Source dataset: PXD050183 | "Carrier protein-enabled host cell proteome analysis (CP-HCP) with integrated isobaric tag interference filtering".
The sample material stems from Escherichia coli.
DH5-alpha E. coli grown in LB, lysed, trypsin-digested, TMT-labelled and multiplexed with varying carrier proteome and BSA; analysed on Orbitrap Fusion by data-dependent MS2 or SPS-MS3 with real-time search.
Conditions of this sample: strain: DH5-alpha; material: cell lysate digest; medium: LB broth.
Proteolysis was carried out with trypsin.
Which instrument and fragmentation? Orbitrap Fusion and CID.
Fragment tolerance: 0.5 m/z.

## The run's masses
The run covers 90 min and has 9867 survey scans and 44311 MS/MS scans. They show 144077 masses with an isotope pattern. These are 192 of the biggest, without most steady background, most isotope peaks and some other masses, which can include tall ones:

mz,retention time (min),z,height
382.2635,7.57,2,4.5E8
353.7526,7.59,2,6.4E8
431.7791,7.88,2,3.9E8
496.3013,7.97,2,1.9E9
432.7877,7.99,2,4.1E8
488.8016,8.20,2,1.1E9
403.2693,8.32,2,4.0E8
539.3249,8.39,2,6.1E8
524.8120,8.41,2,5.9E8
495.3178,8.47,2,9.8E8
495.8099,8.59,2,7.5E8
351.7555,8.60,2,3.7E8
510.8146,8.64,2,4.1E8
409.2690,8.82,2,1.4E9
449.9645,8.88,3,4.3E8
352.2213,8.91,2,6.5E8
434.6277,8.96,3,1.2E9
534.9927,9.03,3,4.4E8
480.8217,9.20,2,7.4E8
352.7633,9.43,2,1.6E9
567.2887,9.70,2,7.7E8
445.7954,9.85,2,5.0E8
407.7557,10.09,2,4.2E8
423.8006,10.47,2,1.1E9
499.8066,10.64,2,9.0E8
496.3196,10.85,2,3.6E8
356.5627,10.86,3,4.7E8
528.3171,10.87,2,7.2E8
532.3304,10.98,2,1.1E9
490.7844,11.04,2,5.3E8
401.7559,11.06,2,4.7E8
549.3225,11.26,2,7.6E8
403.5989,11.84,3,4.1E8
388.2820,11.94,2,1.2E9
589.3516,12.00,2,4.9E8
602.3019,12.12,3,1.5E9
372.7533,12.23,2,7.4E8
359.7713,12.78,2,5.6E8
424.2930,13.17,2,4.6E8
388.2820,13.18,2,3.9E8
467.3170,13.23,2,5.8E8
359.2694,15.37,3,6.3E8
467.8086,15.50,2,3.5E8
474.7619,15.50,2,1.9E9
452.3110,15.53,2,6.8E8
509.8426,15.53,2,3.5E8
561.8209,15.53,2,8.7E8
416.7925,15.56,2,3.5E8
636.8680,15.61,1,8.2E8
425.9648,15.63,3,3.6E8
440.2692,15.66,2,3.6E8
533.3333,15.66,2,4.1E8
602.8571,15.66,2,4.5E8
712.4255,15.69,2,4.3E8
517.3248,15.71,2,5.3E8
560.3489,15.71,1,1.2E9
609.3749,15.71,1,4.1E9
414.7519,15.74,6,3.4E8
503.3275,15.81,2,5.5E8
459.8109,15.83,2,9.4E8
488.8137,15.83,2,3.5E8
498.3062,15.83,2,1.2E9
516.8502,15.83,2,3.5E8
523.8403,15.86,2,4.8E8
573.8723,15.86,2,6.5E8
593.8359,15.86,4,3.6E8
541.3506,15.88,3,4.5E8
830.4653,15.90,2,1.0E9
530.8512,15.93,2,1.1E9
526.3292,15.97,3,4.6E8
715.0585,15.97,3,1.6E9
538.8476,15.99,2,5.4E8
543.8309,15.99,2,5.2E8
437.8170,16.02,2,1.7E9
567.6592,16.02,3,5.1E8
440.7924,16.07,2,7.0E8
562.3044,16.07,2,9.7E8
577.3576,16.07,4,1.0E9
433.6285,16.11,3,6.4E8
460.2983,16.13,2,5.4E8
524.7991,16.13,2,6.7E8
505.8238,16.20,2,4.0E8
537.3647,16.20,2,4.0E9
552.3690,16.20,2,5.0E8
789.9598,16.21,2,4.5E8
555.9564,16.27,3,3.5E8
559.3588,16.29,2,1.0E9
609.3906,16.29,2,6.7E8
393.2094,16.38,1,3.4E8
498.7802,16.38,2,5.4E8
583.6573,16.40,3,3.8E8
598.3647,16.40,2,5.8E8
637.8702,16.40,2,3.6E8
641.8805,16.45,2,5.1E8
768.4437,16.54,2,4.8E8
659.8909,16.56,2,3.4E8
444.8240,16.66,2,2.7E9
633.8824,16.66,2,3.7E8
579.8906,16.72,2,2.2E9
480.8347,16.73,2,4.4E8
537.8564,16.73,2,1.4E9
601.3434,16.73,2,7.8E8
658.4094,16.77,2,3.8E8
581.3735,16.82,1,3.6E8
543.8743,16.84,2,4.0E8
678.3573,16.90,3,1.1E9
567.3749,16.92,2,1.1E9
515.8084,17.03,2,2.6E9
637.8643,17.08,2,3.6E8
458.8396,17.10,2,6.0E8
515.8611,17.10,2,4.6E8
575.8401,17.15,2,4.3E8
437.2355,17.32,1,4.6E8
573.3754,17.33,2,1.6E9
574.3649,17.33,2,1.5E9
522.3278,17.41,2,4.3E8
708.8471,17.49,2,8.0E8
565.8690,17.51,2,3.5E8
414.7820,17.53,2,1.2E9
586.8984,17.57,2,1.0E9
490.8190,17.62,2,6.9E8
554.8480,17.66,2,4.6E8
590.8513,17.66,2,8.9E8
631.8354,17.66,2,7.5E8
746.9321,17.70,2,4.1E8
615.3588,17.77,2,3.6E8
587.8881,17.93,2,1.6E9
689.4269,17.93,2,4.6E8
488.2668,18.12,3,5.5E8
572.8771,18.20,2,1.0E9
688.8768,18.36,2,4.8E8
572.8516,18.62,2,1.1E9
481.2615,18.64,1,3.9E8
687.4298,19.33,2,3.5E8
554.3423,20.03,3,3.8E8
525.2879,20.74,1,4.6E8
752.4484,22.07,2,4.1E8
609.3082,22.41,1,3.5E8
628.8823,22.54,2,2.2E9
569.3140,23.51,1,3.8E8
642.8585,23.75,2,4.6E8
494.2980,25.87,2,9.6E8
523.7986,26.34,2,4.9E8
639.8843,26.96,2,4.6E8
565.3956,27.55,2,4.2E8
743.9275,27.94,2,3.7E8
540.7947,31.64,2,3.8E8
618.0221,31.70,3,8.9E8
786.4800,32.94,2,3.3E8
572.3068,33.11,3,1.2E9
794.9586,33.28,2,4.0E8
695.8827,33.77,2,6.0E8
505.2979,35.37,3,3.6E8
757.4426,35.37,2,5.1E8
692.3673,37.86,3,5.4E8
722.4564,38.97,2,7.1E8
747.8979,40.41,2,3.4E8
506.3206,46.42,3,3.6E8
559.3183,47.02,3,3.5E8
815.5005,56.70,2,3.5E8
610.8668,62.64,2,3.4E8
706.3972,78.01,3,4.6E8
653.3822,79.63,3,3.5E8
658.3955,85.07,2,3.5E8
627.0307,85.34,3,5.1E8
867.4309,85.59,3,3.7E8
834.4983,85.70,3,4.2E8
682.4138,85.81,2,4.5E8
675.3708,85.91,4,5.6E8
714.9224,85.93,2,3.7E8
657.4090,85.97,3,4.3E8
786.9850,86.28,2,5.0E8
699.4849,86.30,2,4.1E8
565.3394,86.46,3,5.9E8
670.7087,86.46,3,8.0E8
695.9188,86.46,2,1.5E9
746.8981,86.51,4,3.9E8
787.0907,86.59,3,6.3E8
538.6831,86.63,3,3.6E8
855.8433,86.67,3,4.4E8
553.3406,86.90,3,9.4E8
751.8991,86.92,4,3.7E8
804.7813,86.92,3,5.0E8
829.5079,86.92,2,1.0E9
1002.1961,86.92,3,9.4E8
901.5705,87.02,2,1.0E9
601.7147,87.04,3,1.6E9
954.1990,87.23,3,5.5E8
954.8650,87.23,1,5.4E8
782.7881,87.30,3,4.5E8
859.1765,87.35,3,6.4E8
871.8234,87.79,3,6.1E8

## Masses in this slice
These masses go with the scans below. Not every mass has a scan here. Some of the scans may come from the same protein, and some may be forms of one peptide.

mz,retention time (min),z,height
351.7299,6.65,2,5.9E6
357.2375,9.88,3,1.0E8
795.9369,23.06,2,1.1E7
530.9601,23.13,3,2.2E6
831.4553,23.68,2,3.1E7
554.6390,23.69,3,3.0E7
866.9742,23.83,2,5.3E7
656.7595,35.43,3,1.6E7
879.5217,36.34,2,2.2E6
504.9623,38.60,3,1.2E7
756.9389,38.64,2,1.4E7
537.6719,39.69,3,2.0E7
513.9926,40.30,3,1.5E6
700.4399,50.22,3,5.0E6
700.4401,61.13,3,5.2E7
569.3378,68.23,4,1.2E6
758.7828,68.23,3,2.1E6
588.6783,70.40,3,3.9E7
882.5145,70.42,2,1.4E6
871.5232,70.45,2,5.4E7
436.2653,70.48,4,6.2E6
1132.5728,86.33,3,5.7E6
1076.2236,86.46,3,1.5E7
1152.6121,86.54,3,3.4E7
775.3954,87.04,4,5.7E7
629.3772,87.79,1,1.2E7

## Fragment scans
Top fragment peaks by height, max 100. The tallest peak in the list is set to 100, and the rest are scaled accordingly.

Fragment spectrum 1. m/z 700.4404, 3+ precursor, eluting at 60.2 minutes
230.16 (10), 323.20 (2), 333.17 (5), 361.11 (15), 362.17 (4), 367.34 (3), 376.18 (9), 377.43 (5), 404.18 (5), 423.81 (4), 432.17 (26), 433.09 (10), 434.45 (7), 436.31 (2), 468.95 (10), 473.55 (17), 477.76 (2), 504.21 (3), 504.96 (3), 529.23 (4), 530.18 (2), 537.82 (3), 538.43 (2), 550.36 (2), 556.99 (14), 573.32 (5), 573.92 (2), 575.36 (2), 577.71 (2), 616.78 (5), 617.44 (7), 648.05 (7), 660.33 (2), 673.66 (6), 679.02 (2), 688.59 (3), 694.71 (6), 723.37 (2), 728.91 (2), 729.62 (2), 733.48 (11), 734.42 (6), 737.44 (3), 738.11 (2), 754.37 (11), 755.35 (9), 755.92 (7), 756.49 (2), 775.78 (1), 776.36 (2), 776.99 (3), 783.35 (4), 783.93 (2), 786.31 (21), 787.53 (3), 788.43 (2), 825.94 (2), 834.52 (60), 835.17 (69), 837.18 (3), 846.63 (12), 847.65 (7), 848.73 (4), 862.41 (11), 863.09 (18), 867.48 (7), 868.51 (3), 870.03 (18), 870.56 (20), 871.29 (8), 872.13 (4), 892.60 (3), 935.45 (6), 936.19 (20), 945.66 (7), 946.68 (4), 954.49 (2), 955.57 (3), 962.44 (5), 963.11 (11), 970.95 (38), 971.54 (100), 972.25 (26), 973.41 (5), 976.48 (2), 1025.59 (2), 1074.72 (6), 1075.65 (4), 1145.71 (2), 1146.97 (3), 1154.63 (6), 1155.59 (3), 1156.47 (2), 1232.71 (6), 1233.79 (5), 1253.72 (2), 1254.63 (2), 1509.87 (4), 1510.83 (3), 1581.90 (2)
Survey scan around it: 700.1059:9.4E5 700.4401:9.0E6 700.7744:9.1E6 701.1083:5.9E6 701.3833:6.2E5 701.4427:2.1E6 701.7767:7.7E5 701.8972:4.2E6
ID: (+229.16)-MAPPQISAEVLK(+229.16)K(+229.16)
Estimated confidence: almost certain, 99%
Explained peaks: 333.17 is a1, 361.11 is b1, 362.17 is b1 isotope, 367.34 is y2++, 376.18 is y1, 404.18 is a2, 423.81 is y3++, 432.17 is b2, 433.09 is b2 isotope, 468.95 is b7-H2O++, 473.55 is y4++, 504.21 is b8-H2O++, 529.23 is b3, 530.18 is b3 isotope, 537.82 is y5++, 556.99 is y11+++, 573.32 is y6++, 616.78 is y7++, 733.48 is y2, 734.42 is y2 isotope, 754.37 is b5, 786.31 is y10++, 834.52 is y11++, 846.63 is y3, 847.65 is y3 isotope, 862.41 is b12++, 867.48 is b6, 868.51 is b6 isotope, 870.03 is y12++, 945.66 is y4, 946.68 is y4 isotope, 954.49 is b7, 1025.59 is b8, 1074.72 is y5, 1075.65 is y5 isotope, 1145.71 is y6, 1154.63 is b9, 1155.59 is b9 isotope, 1232.71 is y7, 1233.79 is y7 isotope, 1253.72 is b10, 1254.63 is b10 isotope

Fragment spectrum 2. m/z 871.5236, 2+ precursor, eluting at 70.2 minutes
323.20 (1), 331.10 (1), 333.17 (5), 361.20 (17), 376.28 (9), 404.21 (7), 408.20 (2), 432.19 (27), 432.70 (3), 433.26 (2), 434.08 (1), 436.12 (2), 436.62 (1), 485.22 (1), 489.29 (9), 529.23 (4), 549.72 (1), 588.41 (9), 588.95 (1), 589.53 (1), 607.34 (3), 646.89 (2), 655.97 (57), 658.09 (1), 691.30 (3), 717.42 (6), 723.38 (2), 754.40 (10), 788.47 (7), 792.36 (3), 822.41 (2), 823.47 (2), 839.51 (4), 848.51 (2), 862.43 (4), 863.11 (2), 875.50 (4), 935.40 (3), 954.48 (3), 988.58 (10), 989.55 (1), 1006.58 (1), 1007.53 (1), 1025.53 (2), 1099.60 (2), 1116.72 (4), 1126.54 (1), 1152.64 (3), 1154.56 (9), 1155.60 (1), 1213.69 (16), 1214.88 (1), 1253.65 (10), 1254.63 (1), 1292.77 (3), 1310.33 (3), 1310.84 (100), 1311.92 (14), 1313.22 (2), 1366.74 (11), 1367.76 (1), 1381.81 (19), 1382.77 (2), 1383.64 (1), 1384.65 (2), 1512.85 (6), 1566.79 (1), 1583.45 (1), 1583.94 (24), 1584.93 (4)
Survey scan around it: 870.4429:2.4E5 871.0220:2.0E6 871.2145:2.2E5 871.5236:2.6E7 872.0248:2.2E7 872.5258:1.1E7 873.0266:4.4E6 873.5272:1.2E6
Compared with scan 1, this peptide measures about 357.27 Da lighter. Shared peaks include that scan's b2, b3, b5, b7, b8, b9, b10 and y1. Shifted by that mass: scan 1's y3 to 489.29 (y2 here), y4 to 588.41 (y3 here), y5 to 717.42 (y4 here), y6 to 788.47 (y5 here), y7 to 875.50 (y6 here).
ID: (+229.16)-MAPPQISAEVLK(+229.16)
Estimated confidence: almost certain, 99%
Explained peaks: 333.17 is a1, 361.20 is b1, 376.28 is y1, 404.21 is a2, 432.19 is b2, 489.29 is y2, 529.23 is b3, 588.41 is y3, 607.34 is y9++, 646.89 is y10-H2O++, 655.97 is y10++, 691.30 is y11++, 717.42 is y4, 754.40 is b5, 788.47 is y5, 839.51 is a6, 862.43 is precursor-H2O++, 875.50 is y6, 954.48 is b7, 988.58 is y7, 989.55 is y7 isotope, 1007.53 is b8-H2O, 1025.53 is b8, 1099.60 is y8-NH3, 1116.72 is y8, 1154.56 is b9, 1155.60 is b9 isotope, 1213.69 is y9, 1214.88 is y9 isotope, 1253.65 is b10, 1254.63 is b10 isotope, 1292.77 is y10-H2O, 1310.84 is y10, 1311.92 is y10 isotope, 1366.74 is b11, 1367.76 is b11 isotope, 1381.81 is y11, 1382.77 is y11 isotope

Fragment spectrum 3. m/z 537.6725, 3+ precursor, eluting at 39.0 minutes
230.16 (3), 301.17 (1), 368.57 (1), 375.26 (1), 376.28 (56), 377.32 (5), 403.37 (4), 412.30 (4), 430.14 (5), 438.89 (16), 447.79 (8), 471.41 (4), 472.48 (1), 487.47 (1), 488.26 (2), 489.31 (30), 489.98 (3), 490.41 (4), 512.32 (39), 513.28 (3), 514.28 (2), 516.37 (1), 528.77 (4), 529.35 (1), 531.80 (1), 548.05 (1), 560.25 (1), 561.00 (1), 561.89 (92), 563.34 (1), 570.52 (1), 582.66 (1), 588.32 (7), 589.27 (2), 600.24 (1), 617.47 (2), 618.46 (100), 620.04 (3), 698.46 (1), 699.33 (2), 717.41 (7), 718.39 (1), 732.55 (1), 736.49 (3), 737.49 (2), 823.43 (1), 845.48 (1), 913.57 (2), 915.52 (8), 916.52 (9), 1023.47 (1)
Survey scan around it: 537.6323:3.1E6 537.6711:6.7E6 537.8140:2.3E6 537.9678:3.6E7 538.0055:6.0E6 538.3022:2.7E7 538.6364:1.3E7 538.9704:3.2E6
Compared with scan 2, the neutral mass is about 131.04 Da lighter. Recurring here: scan 2's y1, y2, y3 and y4. Moved by the same mass: scan 2's b7 to 823.43 (b6 here).
ID: (+229.16)-APPQISAEVLK(+229.16)
Estimated confidence: almost certain, 99%
Explained peaks: 376.28 is y1, 377.32 is y1 isotope, 403.37 is b6-H2O++, 412.30 is b6++, 447.79 is b7++, 489.31 is y2, 512.32 is b8++, 561.89 is b9++, 588.32 is y3, 589.27 is y3 isotope, 618.46 is b10++, 699.33 is y4-H2O, 717.41 is y4, 736.49 is b5, 737.49 is b5 isotope, 823.43 is b6

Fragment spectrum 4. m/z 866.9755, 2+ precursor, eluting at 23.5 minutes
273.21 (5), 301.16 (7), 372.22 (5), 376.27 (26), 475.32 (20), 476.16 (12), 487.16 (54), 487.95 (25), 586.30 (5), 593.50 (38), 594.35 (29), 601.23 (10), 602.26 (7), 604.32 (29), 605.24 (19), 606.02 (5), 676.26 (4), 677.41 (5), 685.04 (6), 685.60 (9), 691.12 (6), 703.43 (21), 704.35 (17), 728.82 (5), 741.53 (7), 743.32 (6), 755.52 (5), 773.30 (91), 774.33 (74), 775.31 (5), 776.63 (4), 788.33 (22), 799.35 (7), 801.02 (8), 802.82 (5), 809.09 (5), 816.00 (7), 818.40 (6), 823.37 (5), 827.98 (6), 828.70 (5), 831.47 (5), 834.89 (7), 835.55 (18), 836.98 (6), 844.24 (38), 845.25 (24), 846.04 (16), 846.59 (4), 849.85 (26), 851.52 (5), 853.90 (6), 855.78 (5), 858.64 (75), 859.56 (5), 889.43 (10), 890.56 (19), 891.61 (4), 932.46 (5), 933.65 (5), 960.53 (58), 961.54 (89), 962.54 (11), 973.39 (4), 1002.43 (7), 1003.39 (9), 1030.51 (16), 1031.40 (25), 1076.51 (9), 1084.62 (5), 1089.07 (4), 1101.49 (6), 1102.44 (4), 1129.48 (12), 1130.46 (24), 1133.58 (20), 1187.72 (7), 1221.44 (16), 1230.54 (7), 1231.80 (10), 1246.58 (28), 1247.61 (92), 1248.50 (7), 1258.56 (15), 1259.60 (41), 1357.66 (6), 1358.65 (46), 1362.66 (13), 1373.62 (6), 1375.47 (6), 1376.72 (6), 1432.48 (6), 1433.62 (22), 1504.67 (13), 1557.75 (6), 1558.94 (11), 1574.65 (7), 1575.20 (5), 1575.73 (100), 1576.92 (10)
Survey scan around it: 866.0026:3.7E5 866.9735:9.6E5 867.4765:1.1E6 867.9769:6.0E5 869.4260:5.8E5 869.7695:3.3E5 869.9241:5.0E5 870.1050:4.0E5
ID: (+229.16)-AADNGDAWVEVK(+229.16)
Estimated confidence: almost certain, 99%
Explained peaks: 273.21 is a1, 301.16 is b1, 372.22 is b2, 376.27 is y1, 475.32 is y2, 487.16 is b3, 586.30 is y3-H2O, 601.23 is b4, 604.32 is y3, 703.43 is y4, 773.30 is b6, 844.24 is b7, 845.25 is b7 isotope, 889.43 is y5, 960.53 is y6, 1002.43 is a8, 1030.51 is b8, 1101.49 is a9, 1129.48 is b9, 1230.54 is a10, 1246.58 is y9, 1258.56 is b10, 1357.66 is b11

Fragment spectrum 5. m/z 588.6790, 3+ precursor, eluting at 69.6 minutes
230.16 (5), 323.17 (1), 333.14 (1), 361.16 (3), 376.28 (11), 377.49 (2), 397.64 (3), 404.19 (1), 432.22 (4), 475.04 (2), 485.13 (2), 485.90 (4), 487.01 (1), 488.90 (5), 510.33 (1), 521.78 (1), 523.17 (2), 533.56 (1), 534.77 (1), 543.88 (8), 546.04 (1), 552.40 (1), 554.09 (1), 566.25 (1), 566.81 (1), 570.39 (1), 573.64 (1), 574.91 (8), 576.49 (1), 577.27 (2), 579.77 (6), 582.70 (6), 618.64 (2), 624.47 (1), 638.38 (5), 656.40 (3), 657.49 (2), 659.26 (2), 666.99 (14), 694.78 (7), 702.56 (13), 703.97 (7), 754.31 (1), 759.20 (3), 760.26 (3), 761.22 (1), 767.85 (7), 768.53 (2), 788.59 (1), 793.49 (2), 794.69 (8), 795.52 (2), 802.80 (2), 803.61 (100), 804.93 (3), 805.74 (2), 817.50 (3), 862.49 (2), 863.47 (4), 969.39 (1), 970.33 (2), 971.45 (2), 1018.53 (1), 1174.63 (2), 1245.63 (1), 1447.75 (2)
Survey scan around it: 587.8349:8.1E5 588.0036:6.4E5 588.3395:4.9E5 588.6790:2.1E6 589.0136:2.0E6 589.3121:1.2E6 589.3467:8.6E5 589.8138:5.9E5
Compared with scan 2, this peptide measures about 21.98 Da heavier. The peaks in common include scan 2's b1, b2 and y1. Moved by the same mass, divided by the ion's charge: scan 2's y10++ to 666.99, y11++ to 702.56.
ID: (+229.16)-MAPPQISAEVLK(+229.16) and a sodium ion in place of a proton (+21.982 Da), position not fixed by the fragments
Estimated confidence: highly likely, 90%
Explained peaks: 361.16 is b1, 376.28 is y1, 432.22 is b2, 579.77 is b9-H2O++, 582.70 is precursor-H2O+++, 638.38 is b10++, 666.99 is y10++, 694.78 is b11++, 702.56 is y11++, 793.49 is y5-NH3

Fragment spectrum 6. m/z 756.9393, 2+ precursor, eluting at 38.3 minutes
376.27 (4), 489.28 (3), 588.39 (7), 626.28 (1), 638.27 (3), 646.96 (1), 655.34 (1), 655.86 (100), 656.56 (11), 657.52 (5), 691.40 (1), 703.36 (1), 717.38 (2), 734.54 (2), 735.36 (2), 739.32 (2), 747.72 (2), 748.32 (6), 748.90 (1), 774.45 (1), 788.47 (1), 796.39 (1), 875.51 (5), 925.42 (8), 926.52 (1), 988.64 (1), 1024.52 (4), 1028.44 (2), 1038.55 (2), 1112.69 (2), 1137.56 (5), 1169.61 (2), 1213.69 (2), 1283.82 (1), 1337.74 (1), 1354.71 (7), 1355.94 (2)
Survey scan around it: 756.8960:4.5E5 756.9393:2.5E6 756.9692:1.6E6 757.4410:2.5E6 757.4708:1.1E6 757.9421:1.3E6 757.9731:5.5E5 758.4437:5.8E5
Relative to scan 2, this peptide measures about 229.17 Da lighter. Recurring here: scan 2's y1, y2, y3, y5, y6, y9 and y10++. Moved by the same mass: that scan's b8 to 796.39, b9 to 925.42, b10 to 1024.52, b11 to 1137.56.
ID: MAPPQISAEVLK(+229.16)
Estimated confidence: almost certain, 99%
Explained peaks: 376.27 is y1, 489.28 is y2, 588.39 is y3, 638.27 is b6, 655.86 is y10++, 788.47 is y5, 796.39 is b8, 875.51 is y6, 925.42 is b9, 926.52 is b9 isotope, 1024.52 is b10, 1137.56 is b11, 1213.69 is y9

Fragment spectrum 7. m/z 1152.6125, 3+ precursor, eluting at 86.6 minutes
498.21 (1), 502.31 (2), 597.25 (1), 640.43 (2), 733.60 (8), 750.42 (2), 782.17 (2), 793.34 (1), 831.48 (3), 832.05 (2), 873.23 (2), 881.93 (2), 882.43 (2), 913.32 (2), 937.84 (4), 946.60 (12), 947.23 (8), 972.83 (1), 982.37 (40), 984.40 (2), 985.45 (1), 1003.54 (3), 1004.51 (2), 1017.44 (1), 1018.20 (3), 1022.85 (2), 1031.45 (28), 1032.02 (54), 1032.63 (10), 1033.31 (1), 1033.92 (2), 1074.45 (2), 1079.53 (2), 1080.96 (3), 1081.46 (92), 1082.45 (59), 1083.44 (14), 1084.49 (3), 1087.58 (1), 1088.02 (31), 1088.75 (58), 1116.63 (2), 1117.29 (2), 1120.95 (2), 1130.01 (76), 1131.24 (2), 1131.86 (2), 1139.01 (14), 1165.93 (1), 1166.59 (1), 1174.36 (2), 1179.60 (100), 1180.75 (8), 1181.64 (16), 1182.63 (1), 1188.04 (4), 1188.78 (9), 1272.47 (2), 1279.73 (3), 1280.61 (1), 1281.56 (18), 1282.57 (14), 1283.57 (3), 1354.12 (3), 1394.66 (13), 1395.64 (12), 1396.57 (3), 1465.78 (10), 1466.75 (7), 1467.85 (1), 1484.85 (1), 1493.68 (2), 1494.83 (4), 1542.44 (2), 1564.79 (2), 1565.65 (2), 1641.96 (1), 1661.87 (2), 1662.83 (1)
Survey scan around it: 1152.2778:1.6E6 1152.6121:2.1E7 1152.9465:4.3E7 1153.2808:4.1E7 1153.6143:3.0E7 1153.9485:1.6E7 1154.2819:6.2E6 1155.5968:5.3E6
ID: (+229.16)-K(+229.16)TAEDYLGEPVTEAVITVPAYFNDAQR
Estimated confidence: almost certain, 99%
Explained peaks: 733.60 is b9++, 831.48 is b11++, 913.32 is y7, 946.60 is b13++, 982.37 is b14++, 984.40 is y8, 985.45 is y8 isotope, 1003.54 is b5, 1004.51 is b5 isotope, 1032.02 is b15++, 1081.46 is y9, 1082.45 is y9 isotope, 1088.02 is b16++, 1130.01 is b17-H2O++ or b17-NH3++, 1139.01 is b17++, 1179.60 is b18-H2O++ or b18-NH3++, 1188.04 is b18++, 1279.73 is b7, 1280.61 is b7 isotope, 1281.56 is y11, 1282.57 is y11 isotope, 1394.66 is y12, 1395.64 is y12 isotope, 1465.78 is b9, 1466.75 is b9 isotope, 1493.68 is y13, 1564.79 is y14

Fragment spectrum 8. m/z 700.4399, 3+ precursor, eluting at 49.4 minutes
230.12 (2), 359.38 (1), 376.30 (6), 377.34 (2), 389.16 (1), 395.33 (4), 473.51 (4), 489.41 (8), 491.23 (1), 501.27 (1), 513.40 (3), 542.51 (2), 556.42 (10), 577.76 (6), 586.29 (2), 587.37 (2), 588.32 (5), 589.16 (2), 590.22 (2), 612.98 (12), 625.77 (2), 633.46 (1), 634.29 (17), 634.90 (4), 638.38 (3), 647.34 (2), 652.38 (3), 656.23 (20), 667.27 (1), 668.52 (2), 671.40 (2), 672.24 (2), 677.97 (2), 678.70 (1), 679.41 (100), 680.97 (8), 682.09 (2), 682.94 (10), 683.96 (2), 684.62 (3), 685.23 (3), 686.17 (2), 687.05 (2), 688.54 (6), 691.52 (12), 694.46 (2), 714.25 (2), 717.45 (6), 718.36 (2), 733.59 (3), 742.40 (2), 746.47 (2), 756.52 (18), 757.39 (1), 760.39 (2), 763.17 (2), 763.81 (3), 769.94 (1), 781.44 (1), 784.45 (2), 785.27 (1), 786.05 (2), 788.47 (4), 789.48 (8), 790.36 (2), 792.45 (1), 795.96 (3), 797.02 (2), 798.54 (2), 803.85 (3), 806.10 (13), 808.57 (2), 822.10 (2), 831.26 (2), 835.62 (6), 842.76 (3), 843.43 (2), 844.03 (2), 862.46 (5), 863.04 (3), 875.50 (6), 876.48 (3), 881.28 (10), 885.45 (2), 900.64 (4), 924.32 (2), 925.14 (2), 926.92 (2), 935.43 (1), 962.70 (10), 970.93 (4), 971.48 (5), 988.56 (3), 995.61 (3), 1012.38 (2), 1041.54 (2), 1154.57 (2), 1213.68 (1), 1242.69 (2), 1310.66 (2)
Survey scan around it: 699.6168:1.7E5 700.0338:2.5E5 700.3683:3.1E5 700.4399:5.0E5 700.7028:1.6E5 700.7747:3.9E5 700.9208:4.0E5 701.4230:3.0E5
Against scan 2, the neutral mass is about 357.27 Da heavier. Recurring here: that scan's y1, y2, y3, y4, y5, y6, y7 and y11++. Shifted by that mass: scan 2's b2 to 789.48 (b3 here).
ID: (+229.16)-K(+229.16)MAPPQISAEVLK(+229.16)
Estimated confidence: almost certain, 99%
Explained peaks: 376.30 is y1, 377.34 is y1 isotope, 489.41 is y2, 556.42 is b6++, 587.37 is b1, 588.32 is y3, 589.16 is y3 isotope, 612.98 is b7++, 656.23 is b8++ or y10++, 691.52 is y11++, 717.45 is y4, 756.52 is b10++, 788.47 is y5, 789.48 is b3, 790.36 is b3 isotope, 806.10 is b11++, 862.46 is b12++, 875.50 is y6, 876.48 is y6 isotope, 988.56 is y7

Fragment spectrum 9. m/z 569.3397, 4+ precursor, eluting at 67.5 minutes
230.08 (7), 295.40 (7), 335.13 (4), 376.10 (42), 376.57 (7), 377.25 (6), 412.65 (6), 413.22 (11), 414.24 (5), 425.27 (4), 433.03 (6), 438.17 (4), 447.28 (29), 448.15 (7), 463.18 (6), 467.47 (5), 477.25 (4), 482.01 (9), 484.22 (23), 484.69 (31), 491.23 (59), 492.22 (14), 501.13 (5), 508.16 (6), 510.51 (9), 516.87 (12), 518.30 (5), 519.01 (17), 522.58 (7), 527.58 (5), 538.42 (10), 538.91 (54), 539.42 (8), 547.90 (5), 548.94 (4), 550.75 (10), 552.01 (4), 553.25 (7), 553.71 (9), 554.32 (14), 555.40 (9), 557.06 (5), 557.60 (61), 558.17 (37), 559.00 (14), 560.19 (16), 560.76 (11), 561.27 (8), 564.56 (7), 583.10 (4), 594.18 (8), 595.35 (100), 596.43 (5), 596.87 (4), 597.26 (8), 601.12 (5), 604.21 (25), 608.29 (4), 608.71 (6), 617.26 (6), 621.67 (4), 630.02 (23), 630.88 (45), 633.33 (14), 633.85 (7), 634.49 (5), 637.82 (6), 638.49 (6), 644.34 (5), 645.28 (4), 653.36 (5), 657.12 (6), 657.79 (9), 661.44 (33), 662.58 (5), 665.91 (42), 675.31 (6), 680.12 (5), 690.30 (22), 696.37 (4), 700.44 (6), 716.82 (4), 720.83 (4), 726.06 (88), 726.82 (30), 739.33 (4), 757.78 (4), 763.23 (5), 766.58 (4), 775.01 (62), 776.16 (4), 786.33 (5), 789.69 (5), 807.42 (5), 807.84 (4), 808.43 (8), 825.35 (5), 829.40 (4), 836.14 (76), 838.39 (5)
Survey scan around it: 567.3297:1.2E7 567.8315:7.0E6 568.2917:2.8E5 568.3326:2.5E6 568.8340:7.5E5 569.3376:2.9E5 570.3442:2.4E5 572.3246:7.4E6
ID: (+229.16)-RIINEPTAAALAYGLDK(+229.16)
Estimated confidence: almost certain, 98%
Explained peaks: 376.10 is y1, 491.23 is y2, 492.22 is y2 isotope, 553.71 is b8-H2O++, 604.21 is y3, 661.44 is y4, 662.58 is y4 isotope, 690.30 is b11++, 726.06 is b12++, 775.01 is y13++, 836.14 is b14++

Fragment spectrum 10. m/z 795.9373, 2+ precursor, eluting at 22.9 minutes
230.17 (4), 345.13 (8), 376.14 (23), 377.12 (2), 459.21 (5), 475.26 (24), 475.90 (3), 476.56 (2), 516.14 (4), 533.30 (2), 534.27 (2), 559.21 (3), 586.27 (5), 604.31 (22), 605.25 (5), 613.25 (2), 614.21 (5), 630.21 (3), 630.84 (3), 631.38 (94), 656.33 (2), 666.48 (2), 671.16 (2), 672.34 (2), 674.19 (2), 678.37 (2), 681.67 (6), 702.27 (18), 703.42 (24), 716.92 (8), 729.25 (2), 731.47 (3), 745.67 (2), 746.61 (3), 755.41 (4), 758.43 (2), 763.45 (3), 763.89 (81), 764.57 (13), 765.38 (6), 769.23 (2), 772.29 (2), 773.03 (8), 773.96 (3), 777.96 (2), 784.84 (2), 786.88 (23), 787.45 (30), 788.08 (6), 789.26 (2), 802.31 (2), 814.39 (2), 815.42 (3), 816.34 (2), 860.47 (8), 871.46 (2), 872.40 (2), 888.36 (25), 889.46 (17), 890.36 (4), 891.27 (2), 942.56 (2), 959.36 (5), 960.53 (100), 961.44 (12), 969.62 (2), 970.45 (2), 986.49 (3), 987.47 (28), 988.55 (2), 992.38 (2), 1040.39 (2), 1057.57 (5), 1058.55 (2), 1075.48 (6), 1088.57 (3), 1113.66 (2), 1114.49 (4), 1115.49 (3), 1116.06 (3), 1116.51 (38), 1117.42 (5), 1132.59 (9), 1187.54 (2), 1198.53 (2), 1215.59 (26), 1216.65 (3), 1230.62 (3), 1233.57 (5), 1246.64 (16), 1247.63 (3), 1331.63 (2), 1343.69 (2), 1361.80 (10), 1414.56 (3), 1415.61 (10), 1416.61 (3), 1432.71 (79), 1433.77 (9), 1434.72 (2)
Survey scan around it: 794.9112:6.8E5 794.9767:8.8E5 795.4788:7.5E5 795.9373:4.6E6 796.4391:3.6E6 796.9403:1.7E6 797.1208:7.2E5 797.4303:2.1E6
Against scan 4, this peptide measures about 142.08 Da lighter. Recurring here: scan 4's y1, y2, y3, y4, y5, y6 and y9. Shifted by that mass: scan 4's b3 to 345.13 (b1 here), b4 to 459.21 (b2 here), b6 to 631.38 (b4 here), b7 to 702.27 (b5 here), b8 to 888.36 (b6 here).
ID: (+229.16)-DNGDAWVEVK(+229.16)
Estimated confidence: almost certain, 99%
Explained peaks: 345.13 is b1, 376.14 is y1, 377.12 is y1 isotope, 459.21 is b2, 475.26 is y2, 516.14 is b3, 586.27 is y3-H2O, 604.31 is y3, 605.25 is y3 isotope, 613.25 is b4-H2O, 614.21 is b4-NH3, 631.38 is b4, 702.27 is b5, 703.42 is y4, 786.88 is precursor-H2O++, 888.36 is b6, 889.46 is y5, 890.36 is y5 isotope, 942.56 is y6-H2O, 960.53 is y6, 961.44 is y6 isotope, 987.47 is b7, 988.55 is b7 isotope, 1057.57 is y7-H2O, 1075.48 is y7, 1114.49 is y8-H2O, 1116.51 is b8, 1117.42 is b8 isotope, 1132.59 is y8, 1187.54 is a9, 1198.53 is b9-NH3, 1215.59 is b9, 1216.65 is b9 isotope, 1246.64 is y9, 1247.63 is y9 isotope

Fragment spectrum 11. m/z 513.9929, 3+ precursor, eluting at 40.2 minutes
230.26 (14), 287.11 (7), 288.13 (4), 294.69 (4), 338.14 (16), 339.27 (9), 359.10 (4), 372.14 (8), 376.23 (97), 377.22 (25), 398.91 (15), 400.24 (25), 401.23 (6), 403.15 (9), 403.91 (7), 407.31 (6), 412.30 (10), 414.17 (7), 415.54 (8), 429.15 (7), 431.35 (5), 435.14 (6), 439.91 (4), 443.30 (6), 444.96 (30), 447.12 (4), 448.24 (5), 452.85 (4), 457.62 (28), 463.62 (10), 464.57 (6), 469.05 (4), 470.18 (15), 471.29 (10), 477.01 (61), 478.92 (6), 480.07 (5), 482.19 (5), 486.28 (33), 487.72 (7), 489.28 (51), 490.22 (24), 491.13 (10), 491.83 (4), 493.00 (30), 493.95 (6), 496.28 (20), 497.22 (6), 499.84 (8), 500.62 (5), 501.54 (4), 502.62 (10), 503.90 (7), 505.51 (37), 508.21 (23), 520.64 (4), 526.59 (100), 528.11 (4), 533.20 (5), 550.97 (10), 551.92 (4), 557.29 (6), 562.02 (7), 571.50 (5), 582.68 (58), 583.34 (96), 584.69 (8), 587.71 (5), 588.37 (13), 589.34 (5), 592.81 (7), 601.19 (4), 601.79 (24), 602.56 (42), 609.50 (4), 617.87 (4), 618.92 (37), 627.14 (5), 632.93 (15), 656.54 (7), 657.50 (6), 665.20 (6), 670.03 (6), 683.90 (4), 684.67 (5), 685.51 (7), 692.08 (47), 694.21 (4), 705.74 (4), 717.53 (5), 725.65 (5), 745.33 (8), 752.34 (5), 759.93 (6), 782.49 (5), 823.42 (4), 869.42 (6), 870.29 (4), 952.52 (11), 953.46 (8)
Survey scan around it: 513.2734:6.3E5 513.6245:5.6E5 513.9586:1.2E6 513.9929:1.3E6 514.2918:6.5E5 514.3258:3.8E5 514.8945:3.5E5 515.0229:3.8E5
Against scan 6, this peptide measures about 27.09 Da heavier. Recurring here: that scan's y1, y2 and y3. Shifted by that mass: that scan's b8 to 823.42 (b6 here), b9 to 952.52 (b7 here).
ID: (+229.16)-PPQISAEVLK(+229.16)
Estimated confidence: highly likely, 90%
Explained peaks: 376.23 is y1, 377.22 is y1 isotope, 412.30 is b6++, 477.01 is b7++, 489.28 is y2, 508.21 is precursor-H2O+++, 526.59 is b8++, 583.34 is b9++, 588.37 is y3, 589.34 is y3 isotope, 717.53 is y4, 823.42 is b6, 952.52 is b7, 953.46 is b7 isotope

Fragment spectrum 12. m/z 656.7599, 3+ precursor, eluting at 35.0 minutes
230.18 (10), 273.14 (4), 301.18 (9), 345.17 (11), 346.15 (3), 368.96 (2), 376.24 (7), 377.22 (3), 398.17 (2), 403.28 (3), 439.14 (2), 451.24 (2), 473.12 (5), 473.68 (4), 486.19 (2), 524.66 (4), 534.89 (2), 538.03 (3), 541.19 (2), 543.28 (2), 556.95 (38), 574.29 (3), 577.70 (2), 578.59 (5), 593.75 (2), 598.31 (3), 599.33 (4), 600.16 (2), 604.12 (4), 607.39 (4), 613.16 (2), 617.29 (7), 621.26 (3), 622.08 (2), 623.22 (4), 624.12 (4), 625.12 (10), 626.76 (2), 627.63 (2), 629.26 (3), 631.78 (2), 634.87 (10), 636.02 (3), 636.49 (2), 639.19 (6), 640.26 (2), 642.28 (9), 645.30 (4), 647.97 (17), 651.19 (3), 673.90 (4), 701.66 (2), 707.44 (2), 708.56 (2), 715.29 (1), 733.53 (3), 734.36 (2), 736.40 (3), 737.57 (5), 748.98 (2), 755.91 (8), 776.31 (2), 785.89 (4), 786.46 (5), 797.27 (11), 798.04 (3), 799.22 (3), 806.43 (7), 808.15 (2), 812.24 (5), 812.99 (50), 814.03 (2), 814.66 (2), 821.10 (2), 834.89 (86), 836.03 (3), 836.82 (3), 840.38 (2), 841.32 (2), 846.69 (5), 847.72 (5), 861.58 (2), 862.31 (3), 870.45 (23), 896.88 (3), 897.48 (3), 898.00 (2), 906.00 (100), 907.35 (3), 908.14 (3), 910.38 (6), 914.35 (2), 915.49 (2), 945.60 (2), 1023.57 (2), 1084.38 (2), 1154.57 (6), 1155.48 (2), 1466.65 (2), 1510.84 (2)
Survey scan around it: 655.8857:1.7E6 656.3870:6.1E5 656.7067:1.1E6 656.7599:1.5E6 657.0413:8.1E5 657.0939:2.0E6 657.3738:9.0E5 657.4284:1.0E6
Compared with scan 1, the neutral mass is about 131.04 Da lighter. Shared peaks include scan 1's y1, y2, y3, y11++ and y11+++. Shifted by that mass, divided by the ion's charge: scan 1's b2 to 301.18 (b1 here), b5 to 623.22 (b4 here), b6 to 736.40 (b5 here), b9 to 1023.57 (b8 here), b12++ to 797.27 (b11++ here).
ID: (+229.16)-APPQISAEVLK(+229.16)K(+229.16)
Estimated confidence: almost certain, 99%
Explained peaks: 273.14 is a1, 301.18 is b1, 376.24 is y1, 556.95 is y11+++, 623.22 is b4, 733.53 is y2, 736.40 is b5, 737.57 is y9++, 797.27 is b11++, 834.89 is y11++, 846.69 is y3, 1023.57 is b8

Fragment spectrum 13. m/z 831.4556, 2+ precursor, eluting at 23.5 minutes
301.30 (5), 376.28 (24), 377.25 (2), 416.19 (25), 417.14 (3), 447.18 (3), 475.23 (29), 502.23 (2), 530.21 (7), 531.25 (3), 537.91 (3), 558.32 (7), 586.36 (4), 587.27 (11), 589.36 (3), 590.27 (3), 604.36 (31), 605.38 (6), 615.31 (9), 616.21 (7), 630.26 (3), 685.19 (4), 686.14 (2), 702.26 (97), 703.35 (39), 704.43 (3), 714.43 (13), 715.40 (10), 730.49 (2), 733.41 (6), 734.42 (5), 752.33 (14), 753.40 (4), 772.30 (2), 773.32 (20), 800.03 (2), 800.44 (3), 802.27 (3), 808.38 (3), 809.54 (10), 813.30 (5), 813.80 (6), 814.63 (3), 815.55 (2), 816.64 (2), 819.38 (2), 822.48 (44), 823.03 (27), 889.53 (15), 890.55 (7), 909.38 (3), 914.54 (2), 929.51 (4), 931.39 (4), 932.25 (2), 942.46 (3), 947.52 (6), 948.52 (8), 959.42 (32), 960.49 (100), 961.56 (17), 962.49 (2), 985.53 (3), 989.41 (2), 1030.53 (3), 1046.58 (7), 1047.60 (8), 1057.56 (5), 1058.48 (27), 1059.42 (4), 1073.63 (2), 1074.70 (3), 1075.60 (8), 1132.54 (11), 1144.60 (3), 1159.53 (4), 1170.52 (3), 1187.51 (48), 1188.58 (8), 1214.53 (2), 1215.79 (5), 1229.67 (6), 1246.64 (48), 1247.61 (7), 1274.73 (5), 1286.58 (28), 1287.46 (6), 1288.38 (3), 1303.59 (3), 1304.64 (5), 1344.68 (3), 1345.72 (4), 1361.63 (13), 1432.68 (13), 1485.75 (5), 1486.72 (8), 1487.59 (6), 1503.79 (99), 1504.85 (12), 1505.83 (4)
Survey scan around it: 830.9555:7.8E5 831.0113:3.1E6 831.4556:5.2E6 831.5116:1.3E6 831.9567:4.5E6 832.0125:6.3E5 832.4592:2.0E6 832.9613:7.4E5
Against scan 10, this peptide measures about 71.04 Da heavier. The peaks in common include scan 10's y1, y2, y3, y5, y6, y7, y8 and y9. Shifted by that mass: scan 10's b1 to 416.19 (b2 here), b2 to 530.21 (b3 here), b3 to 587.27 (b4 here), b4 to 702.26 (b5 here), b5 to 773.32 (b6 here).
ID: (+229.16)-ADNGDAWVEVK(+229.16)
Estimated confidence: almost certain, 99%
Explained peaks: 301.30 is b1, 376.28 is y1, 377.25 is y1 isotope, 416.19 is b2, 417.14 is b2 isotope, 475.23 is y2, 502.23 is a3, 530.21 is b3, 531.25 is b3 isotope, 586.36 is y3-H2O, 587.27 is b4, 604.36 is y3, 605.38 is y3 isotope, 685.19 is b5-NH3, 702.26 is b5, 773.32 is b6, 822.48 is precursor-H2O++, 889.53 is y5, 890.55 is y5 isotope, 931.39 is a7, 959.42 is b7, 960.49 is y6, 961.56 is y6 isotope, 1057.56 is y7-H2O, 1058.48 is b8, 1059.42 is b8 isotope, 1075.60 is y7, 1132.54 is y8, 1159.53 is a9, 1170.52 is b9-NH3, 1187.51 is b9, 1188.58 is b9 isotope, 1229.67 is y9-NH3, 1246.64 is y9, 1247.61 is y9 isotope, 1286.58 is b10, 1287.46 is b10 isotope, 1344.68 is y10-NH3, 1361.63 is y10

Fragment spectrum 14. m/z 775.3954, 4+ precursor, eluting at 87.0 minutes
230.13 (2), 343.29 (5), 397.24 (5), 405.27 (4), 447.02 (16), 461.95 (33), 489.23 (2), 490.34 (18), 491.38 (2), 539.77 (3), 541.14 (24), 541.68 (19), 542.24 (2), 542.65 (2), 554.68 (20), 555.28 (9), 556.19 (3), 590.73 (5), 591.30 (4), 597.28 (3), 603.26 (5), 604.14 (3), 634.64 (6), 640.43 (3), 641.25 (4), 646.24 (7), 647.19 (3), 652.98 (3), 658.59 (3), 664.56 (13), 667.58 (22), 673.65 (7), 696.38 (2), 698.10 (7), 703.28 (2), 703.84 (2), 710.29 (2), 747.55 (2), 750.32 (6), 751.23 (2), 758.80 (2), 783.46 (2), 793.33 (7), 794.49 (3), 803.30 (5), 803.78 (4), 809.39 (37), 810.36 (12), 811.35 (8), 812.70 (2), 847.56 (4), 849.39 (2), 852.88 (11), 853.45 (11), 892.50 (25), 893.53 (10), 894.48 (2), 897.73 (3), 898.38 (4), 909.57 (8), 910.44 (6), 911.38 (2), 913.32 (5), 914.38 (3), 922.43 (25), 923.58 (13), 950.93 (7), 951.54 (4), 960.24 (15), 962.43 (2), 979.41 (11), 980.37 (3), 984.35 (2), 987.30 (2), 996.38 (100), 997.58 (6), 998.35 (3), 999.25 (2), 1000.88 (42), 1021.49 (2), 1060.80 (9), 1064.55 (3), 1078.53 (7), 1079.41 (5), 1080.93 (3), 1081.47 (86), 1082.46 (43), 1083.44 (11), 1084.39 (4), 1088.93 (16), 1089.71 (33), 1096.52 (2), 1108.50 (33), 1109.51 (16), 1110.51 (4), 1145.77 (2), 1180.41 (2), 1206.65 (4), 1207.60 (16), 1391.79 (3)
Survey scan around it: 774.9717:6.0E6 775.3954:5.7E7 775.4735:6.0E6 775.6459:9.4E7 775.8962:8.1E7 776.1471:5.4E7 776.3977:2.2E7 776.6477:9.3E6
Against scan 7, the neutral mass is about 357.26 Da lighter. Shared peaks include that scan's y7, y8 and y9. Moved by the same mass, divided by the ion's charge: scan 7's b5 to 646.24 (b4 here), b7 to 922.43 (b6 here), b9 to 1108.50 (b8 here), b16++ to 909.57 (b15++ here), b17++ to 960.24 (b16++ here).
ID: (+229.16)-TAEDYLGEPVTEAVITVPAYFNDAQR
Estimated confidence: almost certain, 99%
Explained peaks: 461.95 is b6++, 489.23 is y4, 490.34 is b7++, 541.14 is y9++, 603.26 is y5, 646.24 is b4, 647.19 is b4 isotope, 747.55 is y13++, 750.32 is y6, 751.23 is y6 isotope, 809.39 is b5, 810.36 is b5 isotope, 847.56 is y15++, 852.88 is b14++, 909.57 is b15++, 913.32 is y7, 914.38 is y7 isotope, 922.43 is b6, 923.58 is b6 isotope, 960.24 is b16++, 979.41 is b7, 980.37 is b7 isotope, 984.35 is y8, 996.38 is y18++, 1000.88 is b17-H2O++, 1060.80 is y19++, 1081.47 is y9, 1082.46 is y9 isotope, 1088.93 is y20++, 1108.50 is b8, 1109.51 is b8 isotope, 1145.77 is y21++

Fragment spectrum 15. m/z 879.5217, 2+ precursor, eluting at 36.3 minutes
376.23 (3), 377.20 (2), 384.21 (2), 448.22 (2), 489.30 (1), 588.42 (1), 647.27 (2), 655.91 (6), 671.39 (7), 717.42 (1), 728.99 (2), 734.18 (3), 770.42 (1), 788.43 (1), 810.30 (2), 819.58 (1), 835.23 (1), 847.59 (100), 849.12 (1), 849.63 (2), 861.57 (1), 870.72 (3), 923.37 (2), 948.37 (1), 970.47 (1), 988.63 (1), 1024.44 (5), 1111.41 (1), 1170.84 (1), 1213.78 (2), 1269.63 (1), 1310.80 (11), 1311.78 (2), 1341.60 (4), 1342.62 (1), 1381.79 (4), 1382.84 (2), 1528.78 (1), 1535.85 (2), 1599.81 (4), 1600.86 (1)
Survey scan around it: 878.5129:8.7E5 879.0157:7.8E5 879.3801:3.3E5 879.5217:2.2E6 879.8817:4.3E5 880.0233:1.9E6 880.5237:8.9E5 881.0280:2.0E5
Compared with scan 2, the neutral mass is about 16.00 Da heavier. Shared peaks include scan 2's y1, y2, y3, y4, y10, y10++ and y11. Moved by the same mass: that scan's b2 to 448.22, b10 to 1269.63.
ID: (+229.16)-M(+15.99)APPQISAEVLK(+229.16)
Estimated confidence: almost certain, 99%
Explained peaks: 376.23 is y1, 448.22 is b2, 489.30 is y2, 588.42 is y3, 655.91 is y10++, 717.42 is y4, 870.72 is precursor-H2O++, 1024.44 is b8-NH3, 1269.63 is b10, 1310.80 is y10, 1311.78 is y10 isotope, 1381.79 is y11

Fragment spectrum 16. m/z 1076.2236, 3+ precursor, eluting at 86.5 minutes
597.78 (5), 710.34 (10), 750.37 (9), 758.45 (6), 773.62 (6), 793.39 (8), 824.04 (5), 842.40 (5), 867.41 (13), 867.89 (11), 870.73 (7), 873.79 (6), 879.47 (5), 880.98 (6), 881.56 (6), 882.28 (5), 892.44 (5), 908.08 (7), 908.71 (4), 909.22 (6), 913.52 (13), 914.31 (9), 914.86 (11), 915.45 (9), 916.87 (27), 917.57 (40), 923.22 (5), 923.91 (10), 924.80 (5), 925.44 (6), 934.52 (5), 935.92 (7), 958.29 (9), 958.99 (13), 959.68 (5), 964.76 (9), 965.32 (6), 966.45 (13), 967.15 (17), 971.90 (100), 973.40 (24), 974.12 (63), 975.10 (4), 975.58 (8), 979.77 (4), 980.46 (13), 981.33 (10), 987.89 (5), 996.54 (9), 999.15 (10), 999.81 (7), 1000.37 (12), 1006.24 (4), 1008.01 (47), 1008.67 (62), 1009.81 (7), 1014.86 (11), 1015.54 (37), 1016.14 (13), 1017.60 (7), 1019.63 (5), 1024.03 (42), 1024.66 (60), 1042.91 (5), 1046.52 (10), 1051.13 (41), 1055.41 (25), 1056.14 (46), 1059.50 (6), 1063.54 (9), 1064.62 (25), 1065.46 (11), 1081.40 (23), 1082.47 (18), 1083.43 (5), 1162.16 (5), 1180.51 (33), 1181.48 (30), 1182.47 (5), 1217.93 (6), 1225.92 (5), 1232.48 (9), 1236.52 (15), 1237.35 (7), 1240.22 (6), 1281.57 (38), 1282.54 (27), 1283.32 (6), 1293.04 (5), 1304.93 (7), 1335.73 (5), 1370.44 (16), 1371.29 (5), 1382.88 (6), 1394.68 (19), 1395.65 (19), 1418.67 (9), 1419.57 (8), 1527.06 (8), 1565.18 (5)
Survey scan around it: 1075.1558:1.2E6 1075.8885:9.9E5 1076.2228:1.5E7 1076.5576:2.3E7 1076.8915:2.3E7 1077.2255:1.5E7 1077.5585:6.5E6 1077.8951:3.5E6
Relative to scan 7, this peptide measures about 229.17 Da lighter. Recurring here: scan 7's y9, y11 and y12. Shifted by that mass, divided by the ion's charge: that scan's b9 to 1236.52, b14++ to 867.41, b16++ to 973.40, b17++ to 1024.03.
ID: K(+229.16)TAEDYLGEPVTEAVITVPAYFNDAQR
Estimated confidence: more likely than not, 80%
Competing matches: (+229.16)-KTAEDYLGEPVTEAVITVPAYFNDAQR [less likely, 10%]
Explained peaks, taking the likeliest candidate: 750.37 is y6, 867.41 is b14++, 916.87 is b15++, 966.45 is y8-H2O, 973.40 is b16++, 1024.03 is b17++, 1063.54 is y9-H2O, 1064.62 is b18-H2O++, 1081.40 is y9, 1082.47 is y9 isotope, 1180.51 is y10, 1181.48 is y10 isotope, 1236.52 is b9, 1237.35 is b9 isotope, 1281.57 is y11, 1282.54 is y11 isotope, 1394.68 is y12, 1395.65 is y12 isotope, 1418.67 is b24-NH3++ or b24-H2O++, 1527.06 is b26++

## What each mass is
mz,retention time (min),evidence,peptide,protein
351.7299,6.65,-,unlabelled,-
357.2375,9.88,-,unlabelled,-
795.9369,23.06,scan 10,(+229.16)-DNGDAWVEVK(+229.16),dnaK
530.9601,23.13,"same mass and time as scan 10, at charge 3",(+229.16)-DNGDAWVEVK(+229.16),dnaK
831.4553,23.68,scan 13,(+229.16)-ADNGDAWVEVK(+229.16),dnaK
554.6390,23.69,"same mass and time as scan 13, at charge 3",(+229.16)-ADNGDAWVEVK(+229.16),dnaK
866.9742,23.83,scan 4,(+229.16)-AADNGDAWVEVK(+229.16),dnaK
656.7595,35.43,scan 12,(+229.16)-APPQISAEVLK(+229.16)K(+229.16),dnaK
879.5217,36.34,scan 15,(+229.16)-M(+15.99)APPQISAEVLK(+229.16),dnaK
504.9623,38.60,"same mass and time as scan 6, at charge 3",MAPPQISAEVLK(+229.16),dnaK
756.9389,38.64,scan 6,MAPPQISAEVLK(+229.16),dnaK
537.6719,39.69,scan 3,(+229.16)-APPQISAEVLK(+229.16),dnaK
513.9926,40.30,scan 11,(+229.16)-PPQISAEVLK(+229.16),dnaK
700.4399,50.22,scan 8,(+229.16)-K(+229.16)MAPPQISAEVLK(+229.16),dnaK
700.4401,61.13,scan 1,(+229.16)-MAPPQISAEVLK(+229.16)K(+229.16),dnaK
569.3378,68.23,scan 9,(+229.16)-RIINEPTAAALAYGLDK(+229.16),dnaK
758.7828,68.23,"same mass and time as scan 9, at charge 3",(+229.16)-RIINEPTAAALAYGLDK(+229.16),dnaK
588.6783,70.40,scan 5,(+229.16)-MAPPQISAEVLK(+229.16) + a sodium ion in place of a proton (+21.982 Da) (site open),dnaK
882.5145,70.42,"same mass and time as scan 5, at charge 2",(+229.16)-MAPPQISAEVLK(+229.16) with a sodium ion in place of a proton (+21.982 Da) (unlocalised),dnaK
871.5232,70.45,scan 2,(+229.16)-MAPPQISAEVLK(+229.16),dnaK
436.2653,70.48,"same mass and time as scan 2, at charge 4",(+229.16)-MAPPQISAEVLK(+229.16),dnaK
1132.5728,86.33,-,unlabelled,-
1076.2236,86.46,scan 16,K(+229.16)TAEDYLGEPVTEAVITVPAYFNDAQR (site uncertain),dnaK
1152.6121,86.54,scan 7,(+229.16)-K(+229.16)TAEDYLGEPVTEAVITVPAYFNDAQR,dnaK
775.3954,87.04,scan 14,(+229.16)-TAEDYLGEPVTEAVITVPAYFNDAQR,dnaK
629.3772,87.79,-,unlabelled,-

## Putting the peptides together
- Scans 1, 2, 3, 4, 5, 6, 7, 8, 9, 10, 11, 12, 13, 14, 15 and 16: 12 peptides of Chaperone protein DnaK (dnaK, P0A6Z0). These scans cover residues 95-106, 109-122, 125-151 and 167-183 of its 638 residues.